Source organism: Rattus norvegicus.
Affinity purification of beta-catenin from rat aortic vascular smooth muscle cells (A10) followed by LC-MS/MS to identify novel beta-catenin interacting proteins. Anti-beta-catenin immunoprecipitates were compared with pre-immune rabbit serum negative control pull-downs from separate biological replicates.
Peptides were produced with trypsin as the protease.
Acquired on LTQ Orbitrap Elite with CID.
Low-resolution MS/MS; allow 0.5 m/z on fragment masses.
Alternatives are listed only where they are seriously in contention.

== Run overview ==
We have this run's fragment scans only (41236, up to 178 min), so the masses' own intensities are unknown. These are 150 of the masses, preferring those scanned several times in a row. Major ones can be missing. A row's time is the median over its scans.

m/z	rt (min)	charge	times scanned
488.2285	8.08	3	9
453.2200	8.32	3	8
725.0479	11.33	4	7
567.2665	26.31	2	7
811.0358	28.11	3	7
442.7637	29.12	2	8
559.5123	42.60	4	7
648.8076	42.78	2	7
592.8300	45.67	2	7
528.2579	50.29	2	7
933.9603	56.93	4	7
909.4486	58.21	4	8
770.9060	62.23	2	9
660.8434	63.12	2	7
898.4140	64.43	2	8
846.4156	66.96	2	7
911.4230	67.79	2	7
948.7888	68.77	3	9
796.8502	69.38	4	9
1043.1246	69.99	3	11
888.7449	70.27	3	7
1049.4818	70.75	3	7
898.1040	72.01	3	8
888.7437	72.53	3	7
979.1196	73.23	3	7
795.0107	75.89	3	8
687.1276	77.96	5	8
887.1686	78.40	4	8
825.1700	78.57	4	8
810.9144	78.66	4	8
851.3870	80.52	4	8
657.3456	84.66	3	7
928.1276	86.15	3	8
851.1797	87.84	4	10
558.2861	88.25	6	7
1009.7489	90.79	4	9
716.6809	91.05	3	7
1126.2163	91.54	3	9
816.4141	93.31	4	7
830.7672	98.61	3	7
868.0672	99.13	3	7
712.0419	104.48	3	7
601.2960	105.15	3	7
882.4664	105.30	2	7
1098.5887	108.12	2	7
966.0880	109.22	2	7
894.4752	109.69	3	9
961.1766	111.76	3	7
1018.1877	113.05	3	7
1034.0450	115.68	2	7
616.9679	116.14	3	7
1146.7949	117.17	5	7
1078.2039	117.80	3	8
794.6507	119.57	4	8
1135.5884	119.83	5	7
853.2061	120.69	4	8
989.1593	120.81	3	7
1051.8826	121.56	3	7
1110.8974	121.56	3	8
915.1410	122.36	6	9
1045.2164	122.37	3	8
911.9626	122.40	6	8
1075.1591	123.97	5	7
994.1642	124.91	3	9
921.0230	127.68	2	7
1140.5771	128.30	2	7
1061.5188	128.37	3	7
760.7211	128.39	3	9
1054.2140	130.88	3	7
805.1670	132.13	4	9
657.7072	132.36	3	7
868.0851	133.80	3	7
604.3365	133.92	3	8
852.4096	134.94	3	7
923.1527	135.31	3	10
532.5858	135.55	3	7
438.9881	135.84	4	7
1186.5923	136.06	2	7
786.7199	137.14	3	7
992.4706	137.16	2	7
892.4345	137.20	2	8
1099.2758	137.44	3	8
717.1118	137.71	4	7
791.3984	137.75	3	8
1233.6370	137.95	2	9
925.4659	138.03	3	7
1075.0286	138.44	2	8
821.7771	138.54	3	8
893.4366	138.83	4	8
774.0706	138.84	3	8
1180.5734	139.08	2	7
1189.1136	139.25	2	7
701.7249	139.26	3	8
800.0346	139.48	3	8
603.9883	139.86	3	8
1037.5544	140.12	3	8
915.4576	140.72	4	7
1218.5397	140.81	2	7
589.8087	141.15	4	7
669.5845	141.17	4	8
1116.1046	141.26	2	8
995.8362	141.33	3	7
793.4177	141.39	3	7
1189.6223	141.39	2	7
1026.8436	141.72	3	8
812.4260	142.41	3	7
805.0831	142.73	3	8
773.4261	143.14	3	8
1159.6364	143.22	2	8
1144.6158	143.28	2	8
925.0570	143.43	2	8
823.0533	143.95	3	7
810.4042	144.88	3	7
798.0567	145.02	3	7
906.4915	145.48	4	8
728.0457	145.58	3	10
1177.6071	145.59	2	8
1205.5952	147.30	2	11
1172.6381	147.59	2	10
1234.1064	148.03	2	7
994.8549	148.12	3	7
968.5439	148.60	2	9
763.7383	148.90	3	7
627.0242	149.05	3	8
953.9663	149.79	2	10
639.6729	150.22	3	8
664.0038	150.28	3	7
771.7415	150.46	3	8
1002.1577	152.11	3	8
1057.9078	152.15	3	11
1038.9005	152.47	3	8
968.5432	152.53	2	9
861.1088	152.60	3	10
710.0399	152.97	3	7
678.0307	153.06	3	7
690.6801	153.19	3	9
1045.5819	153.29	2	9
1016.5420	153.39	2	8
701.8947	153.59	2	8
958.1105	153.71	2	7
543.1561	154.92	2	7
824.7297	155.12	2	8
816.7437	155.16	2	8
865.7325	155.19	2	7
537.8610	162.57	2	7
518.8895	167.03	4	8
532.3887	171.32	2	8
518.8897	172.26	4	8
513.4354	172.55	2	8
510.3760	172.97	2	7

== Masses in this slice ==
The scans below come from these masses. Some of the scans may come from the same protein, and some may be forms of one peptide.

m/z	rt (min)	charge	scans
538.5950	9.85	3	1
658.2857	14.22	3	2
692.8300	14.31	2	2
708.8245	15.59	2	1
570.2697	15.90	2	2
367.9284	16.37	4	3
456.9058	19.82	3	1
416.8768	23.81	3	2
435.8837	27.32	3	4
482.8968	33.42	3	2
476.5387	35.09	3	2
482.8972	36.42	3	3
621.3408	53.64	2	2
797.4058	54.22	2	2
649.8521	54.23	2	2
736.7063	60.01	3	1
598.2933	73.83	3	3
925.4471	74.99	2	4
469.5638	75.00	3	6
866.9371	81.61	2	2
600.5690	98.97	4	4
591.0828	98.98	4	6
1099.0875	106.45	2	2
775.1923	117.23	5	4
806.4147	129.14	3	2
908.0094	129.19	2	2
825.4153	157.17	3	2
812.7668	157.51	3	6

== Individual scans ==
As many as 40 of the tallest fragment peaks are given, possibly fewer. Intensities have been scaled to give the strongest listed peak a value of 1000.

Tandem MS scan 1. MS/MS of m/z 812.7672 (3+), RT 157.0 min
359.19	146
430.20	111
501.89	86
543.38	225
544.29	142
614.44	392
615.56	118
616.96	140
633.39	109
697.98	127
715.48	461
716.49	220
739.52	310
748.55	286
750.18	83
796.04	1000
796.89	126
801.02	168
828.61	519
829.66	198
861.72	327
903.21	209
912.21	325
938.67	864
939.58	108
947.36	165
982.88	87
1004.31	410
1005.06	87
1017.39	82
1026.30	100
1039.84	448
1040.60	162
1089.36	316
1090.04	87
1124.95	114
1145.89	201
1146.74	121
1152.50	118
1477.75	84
Explained peaks: 359.19 [y3], 430.20 [y4], 543.38 [y5], 614.44 [y6], 715.48 [y7], 828.61 [y8], 982.88 [y19^2+], 1026.30 [y20^2+], 1090.04 [y22^2+], 1152.50 [b13], 633.39 [b14^2+], 697.98 [b15^2+], 748.55 [b16^2+], 861.72 [b18^2+], 912.21 [b19^2+], 1004.31 [b21^2+], 1039.84 [b22^2+], 1089.36 [b23^2+], 1145.89 [b24^2+], 1477.75 [b16-H2O], 739.52 [b16-H2O^2+], 796.04 [b17-H2O^2+], 903.21 [b19-H2O^2+], 947.36 [y18^2+ or b20^2+], 615.56 [y6 isotope], 716.49 [y7 isotope], 829.66 [y8 isotope]
Proposed sequence: AVSGASAGDYSDAIETLLTAIAVIK, 0.99
From: Cleavage and polyadenylation specificity factor subunit 7 (Cpsf7, Q5XI29)

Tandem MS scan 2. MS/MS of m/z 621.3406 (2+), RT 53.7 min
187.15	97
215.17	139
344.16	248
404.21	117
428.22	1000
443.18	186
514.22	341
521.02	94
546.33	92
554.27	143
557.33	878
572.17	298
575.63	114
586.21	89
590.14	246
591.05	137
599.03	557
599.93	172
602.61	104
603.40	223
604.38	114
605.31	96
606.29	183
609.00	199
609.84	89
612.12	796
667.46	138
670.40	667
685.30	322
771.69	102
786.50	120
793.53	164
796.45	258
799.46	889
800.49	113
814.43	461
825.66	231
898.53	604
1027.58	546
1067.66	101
Explained peaks: 428.22 [y4], 557.33 [y5], 670.40 [y6], 799.46 [y7], 898.53 [y8], 1027.58 [y9], 514.22 [y9^2+], 215.17 [b2], 344.16 [b3], 443.18 [b4], 572.17 [b5], 685.30 [b6], 814.43 [b7], 1067.66 [b10], 554.27 [b5-H2O], 667.46 [b6-H2O], 796.45 [b7-H2O], 187.15 [a2], 612.12 [precursor-H2O^2+], 800.49 [y7 isotope]
Proposed sequence: TLEVEIEPGVR, 0.99
From: DnaJ homolog subfamily B member 11 (Dnajb11, Q6TUG0)

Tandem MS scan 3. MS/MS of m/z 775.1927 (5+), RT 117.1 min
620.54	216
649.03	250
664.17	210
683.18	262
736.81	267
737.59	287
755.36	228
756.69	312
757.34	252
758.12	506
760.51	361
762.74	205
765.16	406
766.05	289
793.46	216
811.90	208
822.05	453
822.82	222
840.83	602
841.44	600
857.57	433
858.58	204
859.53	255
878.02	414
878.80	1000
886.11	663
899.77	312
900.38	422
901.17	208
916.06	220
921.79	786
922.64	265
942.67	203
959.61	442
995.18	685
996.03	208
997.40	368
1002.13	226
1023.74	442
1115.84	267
Explained peaks: none
Proposed sequence: none found

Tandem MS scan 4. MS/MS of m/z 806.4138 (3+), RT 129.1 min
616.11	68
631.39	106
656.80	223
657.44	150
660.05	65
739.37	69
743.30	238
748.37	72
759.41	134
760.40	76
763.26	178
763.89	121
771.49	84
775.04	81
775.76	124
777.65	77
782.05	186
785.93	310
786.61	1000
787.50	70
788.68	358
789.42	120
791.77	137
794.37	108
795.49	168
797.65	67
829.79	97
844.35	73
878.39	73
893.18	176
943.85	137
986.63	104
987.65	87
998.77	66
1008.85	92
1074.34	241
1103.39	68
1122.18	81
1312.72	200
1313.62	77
Explained peaks: 631.39 [y5], 759.41 [y6], 986.63 [y8], 660.05 [b11^2+], 829.79 [b14^2+], 943.85 [b16^2+], 1122.18 [b19^2+], 844.35 [b7-NH3], 760.40 [y6 isotope]
Proposed sequence: (cam)-FDNSLINQIESLNIQVEDIR, 0.25; else other, 0.75
From: Lysyl oxidase homolog 2 (Loxl2, B5DF27), if the peptide is right

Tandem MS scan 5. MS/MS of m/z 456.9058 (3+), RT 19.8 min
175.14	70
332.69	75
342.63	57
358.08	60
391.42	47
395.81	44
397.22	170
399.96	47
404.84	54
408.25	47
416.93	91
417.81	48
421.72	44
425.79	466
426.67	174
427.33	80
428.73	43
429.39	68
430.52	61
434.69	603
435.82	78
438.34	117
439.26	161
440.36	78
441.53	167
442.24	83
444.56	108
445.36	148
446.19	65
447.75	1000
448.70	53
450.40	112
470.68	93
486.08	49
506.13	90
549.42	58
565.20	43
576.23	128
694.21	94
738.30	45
Explained peaks: 358.08 [y3], 429.39 [y4], 576.23 [y5], 439.26 [b4], 332.69 [b7^2+], 397.22 [b8^2+], 470.68 [b9^2+], 506.13 [b10^2+]
Proposed sequence: NRPAPGAEFAPNK, 0.99
From: Non-POU domain-containing octamer-binding protein (Nono, Q5FVM4)

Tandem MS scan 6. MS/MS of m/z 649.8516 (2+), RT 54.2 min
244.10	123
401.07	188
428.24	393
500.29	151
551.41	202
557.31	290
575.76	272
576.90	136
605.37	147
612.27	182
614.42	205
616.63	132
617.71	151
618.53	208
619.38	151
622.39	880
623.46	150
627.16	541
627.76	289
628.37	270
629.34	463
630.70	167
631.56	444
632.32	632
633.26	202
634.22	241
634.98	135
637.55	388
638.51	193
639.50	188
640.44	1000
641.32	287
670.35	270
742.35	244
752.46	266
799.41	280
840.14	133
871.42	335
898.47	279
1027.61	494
Against scan 2, this peptide measures about 57.02 Da heavier. Recurring here: that scan's y4, y5, y6, y7, y8 and y9. Shifted by that mass: that scan's b3 to 401.07, b4 to 500.29, b5 to 629.34, b6 to 742.35, b7 to 871.42.
Explained peaks: 428.24 [y4], 557.31 [y5], 670.35 [y6], 799.41 [y7], 898.47 [y8], 1027.61 [y9], 401.07 [b3], 500.29 [b4], 629.34 [b5], 742.35 [b6], 871.42 [b7], 244.10 [a2], 640.44 [precursor-H2O^2+]
Proposed sequence: (cam)-TLEVEIEPGVR, 0.70; else other, 0.30
From: DnaJ homolog subfamily B member 11 (Dnajb11, Q6TUG0), if the peptide is right

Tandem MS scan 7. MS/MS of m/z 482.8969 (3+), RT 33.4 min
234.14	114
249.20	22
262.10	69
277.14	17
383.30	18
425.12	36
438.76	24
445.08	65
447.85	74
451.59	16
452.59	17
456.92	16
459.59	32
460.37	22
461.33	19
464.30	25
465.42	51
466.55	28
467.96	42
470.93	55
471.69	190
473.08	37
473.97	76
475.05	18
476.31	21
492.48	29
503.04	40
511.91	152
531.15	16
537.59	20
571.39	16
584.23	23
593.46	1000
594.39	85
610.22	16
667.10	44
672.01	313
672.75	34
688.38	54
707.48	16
Explained peaks: 447.85 [y7^2+], 511.91 [y8^2+], 593.46 [y9^2+], 262.10 [b2], 425.12 [b3], 234.14 [a2]
Proposed sequence: NFYQEH(cam)PDLAR, 0.70; else other, 0.30
From: Probable ATP-dependent RNA helicase DDX5 (Ddx5, A0A8I6G4Y3), if the peptide is right

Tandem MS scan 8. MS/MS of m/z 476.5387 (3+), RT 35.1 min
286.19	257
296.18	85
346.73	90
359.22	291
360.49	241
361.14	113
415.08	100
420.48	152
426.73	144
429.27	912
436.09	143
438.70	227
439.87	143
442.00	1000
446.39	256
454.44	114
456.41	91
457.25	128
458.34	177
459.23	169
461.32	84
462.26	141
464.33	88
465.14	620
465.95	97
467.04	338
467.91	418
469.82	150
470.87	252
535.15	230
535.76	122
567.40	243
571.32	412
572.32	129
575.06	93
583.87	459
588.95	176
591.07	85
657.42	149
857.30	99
Explained peaks: 359.22 [y3], 571.32 [y5], 286.19 [y5^2+], 583.87 [y9^2+], 657.42 [y10^2+], 857.30 [b6], 429.27 [b6^2+], 457.25 [y4-NH3], 535.15 [b8^2+ or b4-H2O], 470.87 [precursor-H2O^3+], 572.32 [y5 isotope]
Proposed sequence: NFYQEHPDLAR + a calcium ion in place of two protons (+37.947 Da) (site open), 0.40; else other, 0.60
From: Probable ATP-dependent RNA helicase DDX5 (Ddx5, A0A8I6G4Y3), if the peptide is right

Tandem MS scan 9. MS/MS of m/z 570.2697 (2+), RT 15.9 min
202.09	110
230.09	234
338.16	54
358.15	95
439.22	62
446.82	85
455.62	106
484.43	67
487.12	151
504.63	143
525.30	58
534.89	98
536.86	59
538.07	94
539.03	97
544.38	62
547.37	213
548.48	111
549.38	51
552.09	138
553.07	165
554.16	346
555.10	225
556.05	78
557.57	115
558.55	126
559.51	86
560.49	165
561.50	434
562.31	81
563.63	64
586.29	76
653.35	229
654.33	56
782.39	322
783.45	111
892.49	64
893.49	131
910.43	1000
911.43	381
Explained peaks: 338.16 [y2], 439.22 [y3], 554.16 [y4], 653.35 [y5], 782.39 [y6], 910.43 [y7], 455.62 [y7^2+], 230.09 [b2], 358.15 [b3], 487.12 [b4], 586.29 [b5], 892.49 [y7-H2O], 446.82 [y7-H2O^2+], 202.09 [a2], 561.50 [precursor-H2O^2+], 654.33 [y5 isotope], 783.45 [y6 isotope], 911.43 [y7 isotope]
Proposed sequence: (cam)-TAQEVDTYR, 0.65; else other, 0.35
From: Probable ATP-dependent RNA helicase DDX5 (Ddx5, A0A8I6G4Y3), if the peptide is right

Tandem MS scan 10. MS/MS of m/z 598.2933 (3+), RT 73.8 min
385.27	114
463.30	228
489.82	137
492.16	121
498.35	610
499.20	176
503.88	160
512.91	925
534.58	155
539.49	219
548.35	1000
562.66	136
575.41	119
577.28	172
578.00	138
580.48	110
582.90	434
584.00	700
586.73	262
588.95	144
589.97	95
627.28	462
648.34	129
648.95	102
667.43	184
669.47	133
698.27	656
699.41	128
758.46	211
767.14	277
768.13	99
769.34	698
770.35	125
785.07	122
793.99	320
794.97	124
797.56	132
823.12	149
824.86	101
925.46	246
Explained peaks: 498.35 [y3], 627.28 [y4], 698.27 [y5], 769.34 [y6], 385.27 [y6^2+], 669.47 [b6], 797.56 [b7], 925.46 [b8], 463.30 [b8^2+], 512.91 [b9^2+], 548.35 [b10^2+], 584.00 [b11^2+], 648.34 [b12^2+], 503.88 [b9-H2O^2+], 539.49 [b10-H2O^2+], 499.20 [y3 isotope], 699.41 [y5 isotope], 770.35 [y6 isotope]
Proposed sequence: ELAQQVQQVAAEYC(cam)R, 0.99
From: Probable ATP-dependent RNA helicase DDX5 (Ddx5, A0A8I6G4Y3)

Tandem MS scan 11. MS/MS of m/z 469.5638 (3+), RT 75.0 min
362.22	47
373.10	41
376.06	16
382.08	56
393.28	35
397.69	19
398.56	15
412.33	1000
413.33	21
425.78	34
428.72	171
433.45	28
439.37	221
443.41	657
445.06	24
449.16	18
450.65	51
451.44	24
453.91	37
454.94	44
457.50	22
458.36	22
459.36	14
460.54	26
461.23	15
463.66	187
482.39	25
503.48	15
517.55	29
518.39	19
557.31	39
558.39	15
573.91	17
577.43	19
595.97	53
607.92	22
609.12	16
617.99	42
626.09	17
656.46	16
Explained peaks: none
Proposed sequence: unassigned

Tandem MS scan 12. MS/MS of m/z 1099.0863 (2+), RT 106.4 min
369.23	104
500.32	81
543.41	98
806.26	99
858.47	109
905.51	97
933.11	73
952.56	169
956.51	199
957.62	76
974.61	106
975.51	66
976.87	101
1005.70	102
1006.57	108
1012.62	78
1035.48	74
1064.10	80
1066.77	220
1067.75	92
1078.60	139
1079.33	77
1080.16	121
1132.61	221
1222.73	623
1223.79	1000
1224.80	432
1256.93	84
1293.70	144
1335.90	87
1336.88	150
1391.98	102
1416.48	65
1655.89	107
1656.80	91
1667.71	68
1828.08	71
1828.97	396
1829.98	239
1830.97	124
Explained peaks: 369.23 [y3], 1223.79 [y11], 1336.88 [y12], 974.61 [b9], 1828.97 [b17], 1012.62 [y9-NH3], 956.51 [b9-H2O], 957.62 [b9-H2O isotope], 975.51 [b9 isotope], 1224.80 [y11 isotope], 1829.98 [b17 isotope]
Proposed sequence: VSFPVDSELPPN(deam)VSVFIPPR, 0.55; else other, 0.45

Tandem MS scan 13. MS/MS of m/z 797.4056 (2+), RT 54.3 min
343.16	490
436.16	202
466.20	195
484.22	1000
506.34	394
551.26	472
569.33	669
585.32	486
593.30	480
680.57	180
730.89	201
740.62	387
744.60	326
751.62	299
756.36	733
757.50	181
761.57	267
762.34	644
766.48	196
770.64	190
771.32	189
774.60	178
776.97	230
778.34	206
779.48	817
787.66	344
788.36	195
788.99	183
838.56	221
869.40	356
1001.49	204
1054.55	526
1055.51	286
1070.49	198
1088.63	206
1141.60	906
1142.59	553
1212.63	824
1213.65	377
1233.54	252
Explained peaks: 343.16 [y3], 506.34 [y4], 593.30 [y5], 756.36 [y6], 869.40 [y7], 1054.55 [y9], 1141.60 [y10], 1212.63 [y11], 740.62 [y14^2+], 838.56 [b9], 1001.49 [b10], 1088.63 [b11], 1070.49 [b11-H2O], 1233.54 [b12-H2O], 788.36 [precursor-H2O^2+], 757.50 [y6 isotope], 1055.51 [y9 isotope], 1142.59 [y10 isotope], 1213.65 [y11 isotope]
Proposed sequence: (cam)-GPGLASGQLYSYPAR, 0.75; else other, 0.25
From: D4, zinc and double PHD fingers family 2 (Predicted) (Dpf2, A6HZB0), if the peptide is right

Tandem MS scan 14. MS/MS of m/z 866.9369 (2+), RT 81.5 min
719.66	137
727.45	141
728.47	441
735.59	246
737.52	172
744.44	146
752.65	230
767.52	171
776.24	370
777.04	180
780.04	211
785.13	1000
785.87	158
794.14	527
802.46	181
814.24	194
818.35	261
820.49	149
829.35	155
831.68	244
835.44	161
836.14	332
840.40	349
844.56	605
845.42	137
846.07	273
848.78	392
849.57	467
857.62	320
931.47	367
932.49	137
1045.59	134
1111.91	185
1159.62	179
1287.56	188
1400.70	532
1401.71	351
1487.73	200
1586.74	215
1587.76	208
Explained peaks: 802.46 [y7], 818.35 [b7], 931.47 [b8], 1045.59 [b9], 1159.62 [b10], 1287.56 [b11], 1400.70 [b12], 1487.73 [b13], 744.44 [b13^2+], 1586.74 [b14], 857.62 [precursor-H2O^2+], 932.49 [b8 isotope], 1401.71 [b12 isotope], 1587.76 [b14 isotope]
Proposed sequence: FEHFSGLLNNQLSVQ, 0.99
From: Lysyl oxidase homolog 2 (Loxl2, B5DF27)

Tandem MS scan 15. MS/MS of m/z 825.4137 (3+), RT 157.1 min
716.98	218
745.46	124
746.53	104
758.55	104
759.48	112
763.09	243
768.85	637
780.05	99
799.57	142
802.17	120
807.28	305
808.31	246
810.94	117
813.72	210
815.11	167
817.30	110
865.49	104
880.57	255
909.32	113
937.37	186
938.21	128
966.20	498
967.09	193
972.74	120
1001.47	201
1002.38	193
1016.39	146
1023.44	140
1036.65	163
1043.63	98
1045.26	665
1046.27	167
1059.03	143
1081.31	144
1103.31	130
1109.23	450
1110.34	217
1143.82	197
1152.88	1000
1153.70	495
Explained peaks: none
Proposed sequence: unassigned

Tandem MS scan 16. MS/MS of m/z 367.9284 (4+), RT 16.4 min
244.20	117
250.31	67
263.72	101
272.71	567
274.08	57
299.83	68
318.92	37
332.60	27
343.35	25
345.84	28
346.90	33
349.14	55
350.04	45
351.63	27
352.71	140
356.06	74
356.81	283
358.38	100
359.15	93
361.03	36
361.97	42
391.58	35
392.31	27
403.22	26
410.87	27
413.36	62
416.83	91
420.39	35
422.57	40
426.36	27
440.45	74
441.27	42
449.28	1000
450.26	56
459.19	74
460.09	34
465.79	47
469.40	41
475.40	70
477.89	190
Explained peaks: none
Proposed sequence: no reliable match

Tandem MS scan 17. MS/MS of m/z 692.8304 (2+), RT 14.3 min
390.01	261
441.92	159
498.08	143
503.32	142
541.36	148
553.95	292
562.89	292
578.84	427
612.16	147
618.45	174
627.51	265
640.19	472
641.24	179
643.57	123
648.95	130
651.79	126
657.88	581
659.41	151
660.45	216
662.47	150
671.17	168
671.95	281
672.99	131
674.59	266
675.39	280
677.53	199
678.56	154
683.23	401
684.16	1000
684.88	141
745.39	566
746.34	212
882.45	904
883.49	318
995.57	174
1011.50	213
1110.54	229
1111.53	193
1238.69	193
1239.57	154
Explained peaks: 745.39 [y6], 882.45 [y7], 995.57 [y8], 562.89 [y9^2+], 627.51 [y10^2+], 640.19 [b5], 1011.50 [b8], 1110.54 [b9], 1238.69 [b10], 553.95 [y9-H2O^2+], 618.45 [y10-H2O^2+], 441.92 [y7^2+ or b7^2+], 503.32 [y4 or b4], 684.16 [precursor-H2O^2+], 641.24 [b5 isotope], 746.34 [y6 isotope], 883.49 [y7 isotope], 1111.53 [b9 isotope], 1239.57 [b10 isotope]
Proposed sequence: MEELHNQEVQK, 0.99
From: Non-POU domain-containing octamer-binding protein (Nono, Q5FVM4)

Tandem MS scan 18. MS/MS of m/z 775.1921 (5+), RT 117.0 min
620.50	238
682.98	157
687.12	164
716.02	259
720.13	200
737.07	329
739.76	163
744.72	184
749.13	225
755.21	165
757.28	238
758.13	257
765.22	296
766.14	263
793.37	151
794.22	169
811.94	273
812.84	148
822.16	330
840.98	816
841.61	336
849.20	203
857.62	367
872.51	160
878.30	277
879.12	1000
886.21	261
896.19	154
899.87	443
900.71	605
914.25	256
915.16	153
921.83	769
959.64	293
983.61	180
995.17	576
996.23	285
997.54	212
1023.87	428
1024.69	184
Explained peaks: none
Proposed sequence: no peptide assigned

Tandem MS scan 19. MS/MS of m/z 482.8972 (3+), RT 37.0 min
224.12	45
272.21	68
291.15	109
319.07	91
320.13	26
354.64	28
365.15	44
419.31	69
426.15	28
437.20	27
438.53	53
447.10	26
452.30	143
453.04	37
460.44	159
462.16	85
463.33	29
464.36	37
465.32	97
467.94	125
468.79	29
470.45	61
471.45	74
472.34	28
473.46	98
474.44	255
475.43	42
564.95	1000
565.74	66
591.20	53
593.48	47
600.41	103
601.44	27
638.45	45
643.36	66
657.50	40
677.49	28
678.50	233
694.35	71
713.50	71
Explained peaks: 419.31 [y7^2+], 564.95 [y9^2+], 638.45 [y10^2+], 319.07 [b2], 465.32 [b3-NH3], 291.15 [a2], 474.44 [y4 or y8-H2O^2+]
Proposed sequence: (cam)-NFYQEHPDLAR, 0.80; else other, 0.20
From: Probable ATP-dependent RNA helicase DDX5 (Ddx5, A0A8I6G4Y3), if the peptide is right

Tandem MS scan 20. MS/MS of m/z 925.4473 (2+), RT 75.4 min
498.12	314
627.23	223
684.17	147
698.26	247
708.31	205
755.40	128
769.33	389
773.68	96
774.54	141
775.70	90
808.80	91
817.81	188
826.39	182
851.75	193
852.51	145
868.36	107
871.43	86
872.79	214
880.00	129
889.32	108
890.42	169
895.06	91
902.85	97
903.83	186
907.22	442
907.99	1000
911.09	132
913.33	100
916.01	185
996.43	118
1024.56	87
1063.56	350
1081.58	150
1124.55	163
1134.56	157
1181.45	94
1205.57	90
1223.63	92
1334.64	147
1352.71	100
Against scan 10, the neutral mass is about 57.02 Da heavier. Shared peaks include scan 10's y3, y5 and y6.
Explained peaks: 498.12 [y3], 698.26 [y5], 769.33 [y6], 868.36 [y7], 996.43 [y8], 1124.55 [y9], 1081.58 [b9], 1352.71 [b12], 708.31 [b6-H2O], 1063.56 [b9-H2O], 1134.56 [b10-H2O], 826.39 [a7], 627.23 [y4 or b5], 1205.57 [b11-H2O or y10-H2O], 1223.63 [b11 or y10], 1334.64 [b12-H2O or y11-NH3]
Proposed sequence: (cam)-ELAQQVQQVAAEYC(cam)R, 0.65; else E(cam)LAQQVQQVAAEYC(cam)R, 0.05; else other, 0.30
The fragments leave the site open.
From: Probable ATP-dependent RNA helicase DDX5 (Ddx5, A0A8I6G4Y3), if the peptide is right

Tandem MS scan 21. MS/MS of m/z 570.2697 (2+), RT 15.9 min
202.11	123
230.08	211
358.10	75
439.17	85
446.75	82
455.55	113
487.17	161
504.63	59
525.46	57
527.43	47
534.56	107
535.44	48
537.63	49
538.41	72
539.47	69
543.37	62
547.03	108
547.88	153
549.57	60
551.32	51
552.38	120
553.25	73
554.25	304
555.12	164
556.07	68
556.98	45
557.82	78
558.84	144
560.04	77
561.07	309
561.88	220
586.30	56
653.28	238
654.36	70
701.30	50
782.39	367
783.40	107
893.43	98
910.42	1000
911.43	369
Explained peaks: 439.17 [y3], 554.25 [y4], 653.28 [y5], 782.39 [y6], 910.42 [y7], 455.55 [y7^2+], 230.08 [b2], 358.10 [b3], 487.17 [b4], 586.30 [b5], 701.30 [b6], 893.43 [y7-NH3], 446.75 [y7-H2O^2+], 202.11 [a2], 561.07 [precursor-H2O^2+], 654.36 [y5 isotope], 783.40 [y6 isotope], 911.43 [y7 isotope]
Proposed sequence: (cam)-TAQEVDTYR, 0.65; else other, 0.35
From: Probable ATP-dependent RNA helicase DDX5 (Ddx5, A0A8I6G4Y3), if the peptide is right

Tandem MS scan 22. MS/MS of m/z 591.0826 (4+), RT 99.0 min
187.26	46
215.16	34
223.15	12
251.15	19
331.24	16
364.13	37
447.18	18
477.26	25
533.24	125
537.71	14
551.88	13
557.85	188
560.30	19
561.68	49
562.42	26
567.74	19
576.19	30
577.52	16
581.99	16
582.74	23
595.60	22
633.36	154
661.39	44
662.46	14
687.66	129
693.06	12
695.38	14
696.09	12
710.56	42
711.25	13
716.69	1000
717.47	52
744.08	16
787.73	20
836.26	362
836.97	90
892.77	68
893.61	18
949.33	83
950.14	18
Explained peaks: 787.73 [y13^2+], 836.26 [y14^2+], 557.85 [y14^3+], 892.77 [y15^2+], 949.33 [y16^2+], 633.36 [y16^3+], 687.66 [y17^3+], 716.69 [y18^3+], 215.16 [b2], 187.26 [a2]
Proposed sequence: TLSYLLPAIVHINHQPFLER, 0.90
From: Probable ATP-dependent RNA helicase DDX5 (Ddx5, A0A8I6G4Y3)

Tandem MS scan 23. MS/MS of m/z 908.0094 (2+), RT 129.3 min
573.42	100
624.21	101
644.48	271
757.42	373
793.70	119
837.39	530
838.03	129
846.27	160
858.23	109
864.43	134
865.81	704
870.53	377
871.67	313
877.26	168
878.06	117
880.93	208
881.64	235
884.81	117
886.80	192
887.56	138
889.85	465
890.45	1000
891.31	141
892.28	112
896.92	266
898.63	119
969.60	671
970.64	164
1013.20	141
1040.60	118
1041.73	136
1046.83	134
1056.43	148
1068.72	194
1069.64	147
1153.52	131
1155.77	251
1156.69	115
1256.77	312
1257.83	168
Explained peaks: 573.42 [y5], 644.48 [y6], 757.42 [y7], 870.53 [y8], 969.60 [y9], 1068.72 [y10], 1155.77 [y11], 1256.77 [y12], 846.27 [b9], 1040.60 [b11-H2O], 1153.52 [b12-H2O], 970.64 [y9 isotope], 1069.64 [y10 isotope], 1156.69 [y11 isotope], 1257.83 [y12 isotope]
Proposed sequence: EVGDGTTSVVIIAAELLK, 0.99
From: T-complex protein 1 subunit alpha (Tcp1, P28480)

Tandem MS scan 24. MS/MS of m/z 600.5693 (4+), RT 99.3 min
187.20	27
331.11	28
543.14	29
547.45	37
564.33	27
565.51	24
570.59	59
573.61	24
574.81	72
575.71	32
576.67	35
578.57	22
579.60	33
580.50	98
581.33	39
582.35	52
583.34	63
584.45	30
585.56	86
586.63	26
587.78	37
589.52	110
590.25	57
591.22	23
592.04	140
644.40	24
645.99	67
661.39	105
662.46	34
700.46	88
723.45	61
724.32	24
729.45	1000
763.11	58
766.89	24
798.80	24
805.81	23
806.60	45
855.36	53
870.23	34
Explained peaks: none
Proposed sequence: unidentified

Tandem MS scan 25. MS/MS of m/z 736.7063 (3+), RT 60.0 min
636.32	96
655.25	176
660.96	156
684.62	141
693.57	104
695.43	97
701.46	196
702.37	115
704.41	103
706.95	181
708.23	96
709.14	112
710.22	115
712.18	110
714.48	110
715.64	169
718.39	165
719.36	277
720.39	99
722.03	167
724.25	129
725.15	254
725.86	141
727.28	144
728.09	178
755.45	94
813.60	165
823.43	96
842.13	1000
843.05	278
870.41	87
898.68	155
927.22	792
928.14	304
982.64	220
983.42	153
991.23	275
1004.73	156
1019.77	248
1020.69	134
Explained peaks: 695.43 [y6], 823.43 [y7], 813.60 [y14^2+], 842.13 [y15^2+], 898.68 [y16^2+], 927.22 [y17^2+], 991.23 [y18^2+], 1019.77 [y19^2+], 693.57 [b13^2+]
Proposed sequence: (cam)-LGQGIGPIHLNEVQC(cam)TGTEK, 0.30; else other, 0.70
From: Lysyl oxidase homolog 2 (Loxl2, B5DF27), if the peptide is right

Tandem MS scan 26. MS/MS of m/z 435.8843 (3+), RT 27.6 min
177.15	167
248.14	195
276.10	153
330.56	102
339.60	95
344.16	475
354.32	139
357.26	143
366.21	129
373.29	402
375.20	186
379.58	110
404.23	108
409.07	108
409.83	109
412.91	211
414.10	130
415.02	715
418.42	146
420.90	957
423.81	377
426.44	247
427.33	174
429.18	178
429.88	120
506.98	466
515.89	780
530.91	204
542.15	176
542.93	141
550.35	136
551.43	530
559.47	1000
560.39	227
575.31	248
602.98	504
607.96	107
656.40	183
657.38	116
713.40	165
Explained peaks: 375.20 [y3], 575.31 [y5], 515.89 [y9^2+], 344.16 [y9^3+], 551.43 [y10^2+], 276.10 [b2], 330.56 [b5^2+], 366.21 [b6^2+], 409.83 [b7^2+], 177.15 [a1], 248.14 [a2], 357.26 [b6-H2O^2+ or y3-H2O], 429.88 [precursor-H2O^3+]
Proposed sequence: (cam)-FAC(cam)HSASLTVR, 0.75; else other, 0.25
From: Non-POU domain-containing octamer-binding protein (Nono, Q5FVM4), if the peptide is right

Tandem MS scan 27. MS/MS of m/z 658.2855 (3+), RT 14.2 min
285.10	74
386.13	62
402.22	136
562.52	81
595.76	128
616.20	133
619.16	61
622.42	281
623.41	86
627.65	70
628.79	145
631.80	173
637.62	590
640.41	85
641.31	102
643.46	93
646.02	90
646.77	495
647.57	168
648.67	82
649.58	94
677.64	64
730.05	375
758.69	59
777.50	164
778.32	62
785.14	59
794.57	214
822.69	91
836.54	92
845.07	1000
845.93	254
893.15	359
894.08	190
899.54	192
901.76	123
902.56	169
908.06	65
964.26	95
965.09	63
Explained peaks: 402.22 [y4], 622.42 [y11^2+], 730.05 [y13^2+], 794.57 [y14^2+], 845.07 [y15^2+], 901.76 [y16^2+], 285.10 [b2], 386.13 [b3], 777.50 [b13-H2O^2+]
Proposed sequence: (cam)-LNTESQGC(cam)NHEEDAGVR, 0.40; else other, 0.60
From: Lysyl oxidase homolog 2 (Loxl2, B5DF27), if the peptide is right

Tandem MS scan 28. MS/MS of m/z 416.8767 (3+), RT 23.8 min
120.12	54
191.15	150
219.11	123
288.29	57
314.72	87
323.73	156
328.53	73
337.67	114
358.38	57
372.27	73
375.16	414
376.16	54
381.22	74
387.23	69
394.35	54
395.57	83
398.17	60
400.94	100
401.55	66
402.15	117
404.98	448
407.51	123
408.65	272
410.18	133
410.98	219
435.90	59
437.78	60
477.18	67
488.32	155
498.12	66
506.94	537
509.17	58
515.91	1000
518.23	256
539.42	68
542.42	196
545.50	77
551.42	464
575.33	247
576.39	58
Explained peaks: 375.16 [y3], 488.32 [y4], 575.33 [y5], 288.29 [y5^2+], 323.73 [y6^2+], 435.90 [y8^2+], 515.91 [y9^2+], 551.42 [y10^2+], 219.11 [b2], 337.67 [b6^2+], 381.22 [b7^2+], 437.78 [b8^2+], 314.72 [y6-H2O^2+], 506.94 [y9-H2O^2+], 542.42 [y10-H2O^2+], 498.12 [b4-H2O], 191.15 [a2], 410.98 [precursor-H2O^3+], 376.16 [y3 isotope], 576.39 [y5 isotope]
Proposed sequence: FAC(cam)HSASLTVR, 0.99
From: Non-POU domain-containing octamer-binding protein (Nono, Q5FVM4)

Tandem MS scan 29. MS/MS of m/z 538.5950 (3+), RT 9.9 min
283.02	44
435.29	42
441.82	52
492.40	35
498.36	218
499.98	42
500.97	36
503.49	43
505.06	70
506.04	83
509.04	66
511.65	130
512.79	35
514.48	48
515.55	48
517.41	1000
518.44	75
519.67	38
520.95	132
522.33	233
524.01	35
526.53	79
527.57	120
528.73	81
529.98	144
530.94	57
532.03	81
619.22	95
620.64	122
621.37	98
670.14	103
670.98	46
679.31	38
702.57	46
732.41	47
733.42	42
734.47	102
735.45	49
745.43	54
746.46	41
Explained peaks: 745.43 [y6], 498.36 [y8^2+], 619.22 [b4], 732.41 [b5], 435.29 [b6^2+], 492.40 [b7^2+], 620.64 [b9^2+], 670.14 [b10^2+], 734.47 [b11^2+]
Proposed sequence: (cam)-RM(ox)EELHNQEVQK, 0.60; else RM(ox)E(cam)ELHNQEVQK, 0.05; else RM(ox)EE(cam)LHNQEVQK, 0.05; else other, 0.30
The fragments leave the site open.
From: Non-POU domain-containing octamer-binding protein (Nono, Q5FVM4), if the peptide is right

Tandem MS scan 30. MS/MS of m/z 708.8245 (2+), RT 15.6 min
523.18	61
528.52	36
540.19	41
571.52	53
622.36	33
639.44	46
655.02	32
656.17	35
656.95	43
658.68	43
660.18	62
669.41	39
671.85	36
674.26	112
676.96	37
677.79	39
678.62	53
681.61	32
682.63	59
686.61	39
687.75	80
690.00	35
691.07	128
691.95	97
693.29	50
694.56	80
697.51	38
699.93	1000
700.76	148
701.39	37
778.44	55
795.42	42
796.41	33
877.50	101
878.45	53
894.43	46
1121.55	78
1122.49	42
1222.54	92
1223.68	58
Explained peaks: 622.36 [y5], 778.44 [y7], 877.50 [y8], 1121.55 [y10], 1222.54 [y11], 540.19 [b4], 639.44 [b5], 795.42 [b7], 894.43 [b8], 699.93 [precursor-H2O^2+], 878.45 [y8 isotope], 1122.49 [y10 isotope], 1223.68 [y11 isotope]
Proposed sequence: (cam)-HTEDVGVVC(cam)SEK, 0.70; else H(cam)TEDVGVVC(cam)SEK, 0.15
The fragments leave the site open.
From: a variant or close relative of Lysyl oxidase homolog 2 (Loxl2, B5DF27)

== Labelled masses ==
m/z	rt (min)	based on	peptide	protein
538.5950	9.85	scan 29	(cam)-RM(ox)EELHNQEVQK (uncertain)	Nono, if the peptide is right
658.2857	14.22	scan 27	(cam)-LNTESQGC(cam)NHEEDAGVR (only a guess)	Loxl2, if the peptide is right
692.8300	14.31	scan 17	MEELHNQEVQK	Nono
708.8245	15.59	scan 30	(cam)-HTEDVGVVC(cam)SEK (site uncertain)	a variant or close relative of Loxl2
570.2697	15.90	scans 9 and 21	(cam)-TAQEVDTYR (uncertain)	Ddx5, if the peptide is right
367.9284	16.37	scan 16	unknown	-
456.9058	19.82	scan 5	NRPAPGAEFAPNK	Nono
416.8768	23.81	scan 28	FAC(cam)HSASLTVR	Nono
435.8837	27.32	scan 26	(cam)-FAC(cam)HSASLTVR (uncertain)	Nono, if the peptide is right
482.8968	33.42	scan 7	NFYQEH(cam)PDLAR (uncertain)	Ddx5, if the peptide is right
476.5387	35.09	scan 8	NFYQEHPDLAR with a calcium ion in place of two protons (+37.947 Da) (unlocalised) (only a guess)	Ddx5, if the peptide is right
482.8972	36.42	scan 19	(cam)-NFYQEHPDLAR (uncertain)	Ddx5, if the peptide is right
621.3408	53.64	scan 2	TLEVEIEPGVR	Dnajb11
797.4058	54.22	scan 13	(cam)-GPGLASGQLYSYPAR (uncertain)	Dpf2, if the peptide is right
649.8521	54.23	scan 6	(cam)-TLEVEIEPGVR (uncertain)	Dnajb11, if the peptide is right
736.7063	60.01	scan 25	(cam)-LGQGIGPIHLNEVQC(cam)TGTEK (only a guess)	Loxl2, if the peptide is right
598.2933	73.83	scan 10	ELAQQVQQVAAEYC(cam)R	Ddx5
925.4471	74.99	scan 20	(cam)-ELAQQVQQVAAEYC(cam)R (uncertain)	Ddx5, if the peptide is right
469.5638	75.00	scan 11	unknown	-
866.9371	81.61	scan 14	FEHFSGLLNNQLSVQ	Loxl2
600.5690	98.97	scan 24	unknown	-
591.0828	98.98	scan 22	TLSYLLPAIVHINHQPFLER	Ddx5
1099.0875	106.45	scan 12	VSFPVDSELPPN(deam)VSVFIPPR (uncertain)	-
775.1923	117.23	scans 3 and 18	unknown	-
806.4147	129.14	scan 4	(cam)-FDNSLINQIESLNIQVEDIR (only a guess)	Loxl2, if the peptide is right
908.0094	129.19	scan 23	EVGDGTTSVVIIAAELLK	Tcp1
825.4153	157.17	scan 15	unknown	-
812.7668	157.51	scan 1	AVSGASAGDYSDAIETLLTAIAVIK	Cpsf7

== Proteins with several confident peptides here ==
- Scans 5, 17 and 28: 3 peptides of Non-POU domain-containing octamer-binding protein (Nono, Q5FVM4). These scans cover residues 148-158, 331-341 and 460-472 of its 476 residues. Scans 26 and 29 may belong here too.
- Scans 10 and 22: 2 peptides of Probable ATP-dependent RNA helicase DDX5 (Ddx5, A0A8I6G4Y3). These scans cover residues 147-166 and 180-194 of its 617 residues. Scans 7, 8, 9, 19, 20 and 21 may belong here too.
- Scans 14 and 30: 2 peptides of Lysyl oxidase homolog 2 (Loxl2, B5DF27) or of its close relatives. Scans 4, 25 and 27 may belong here too.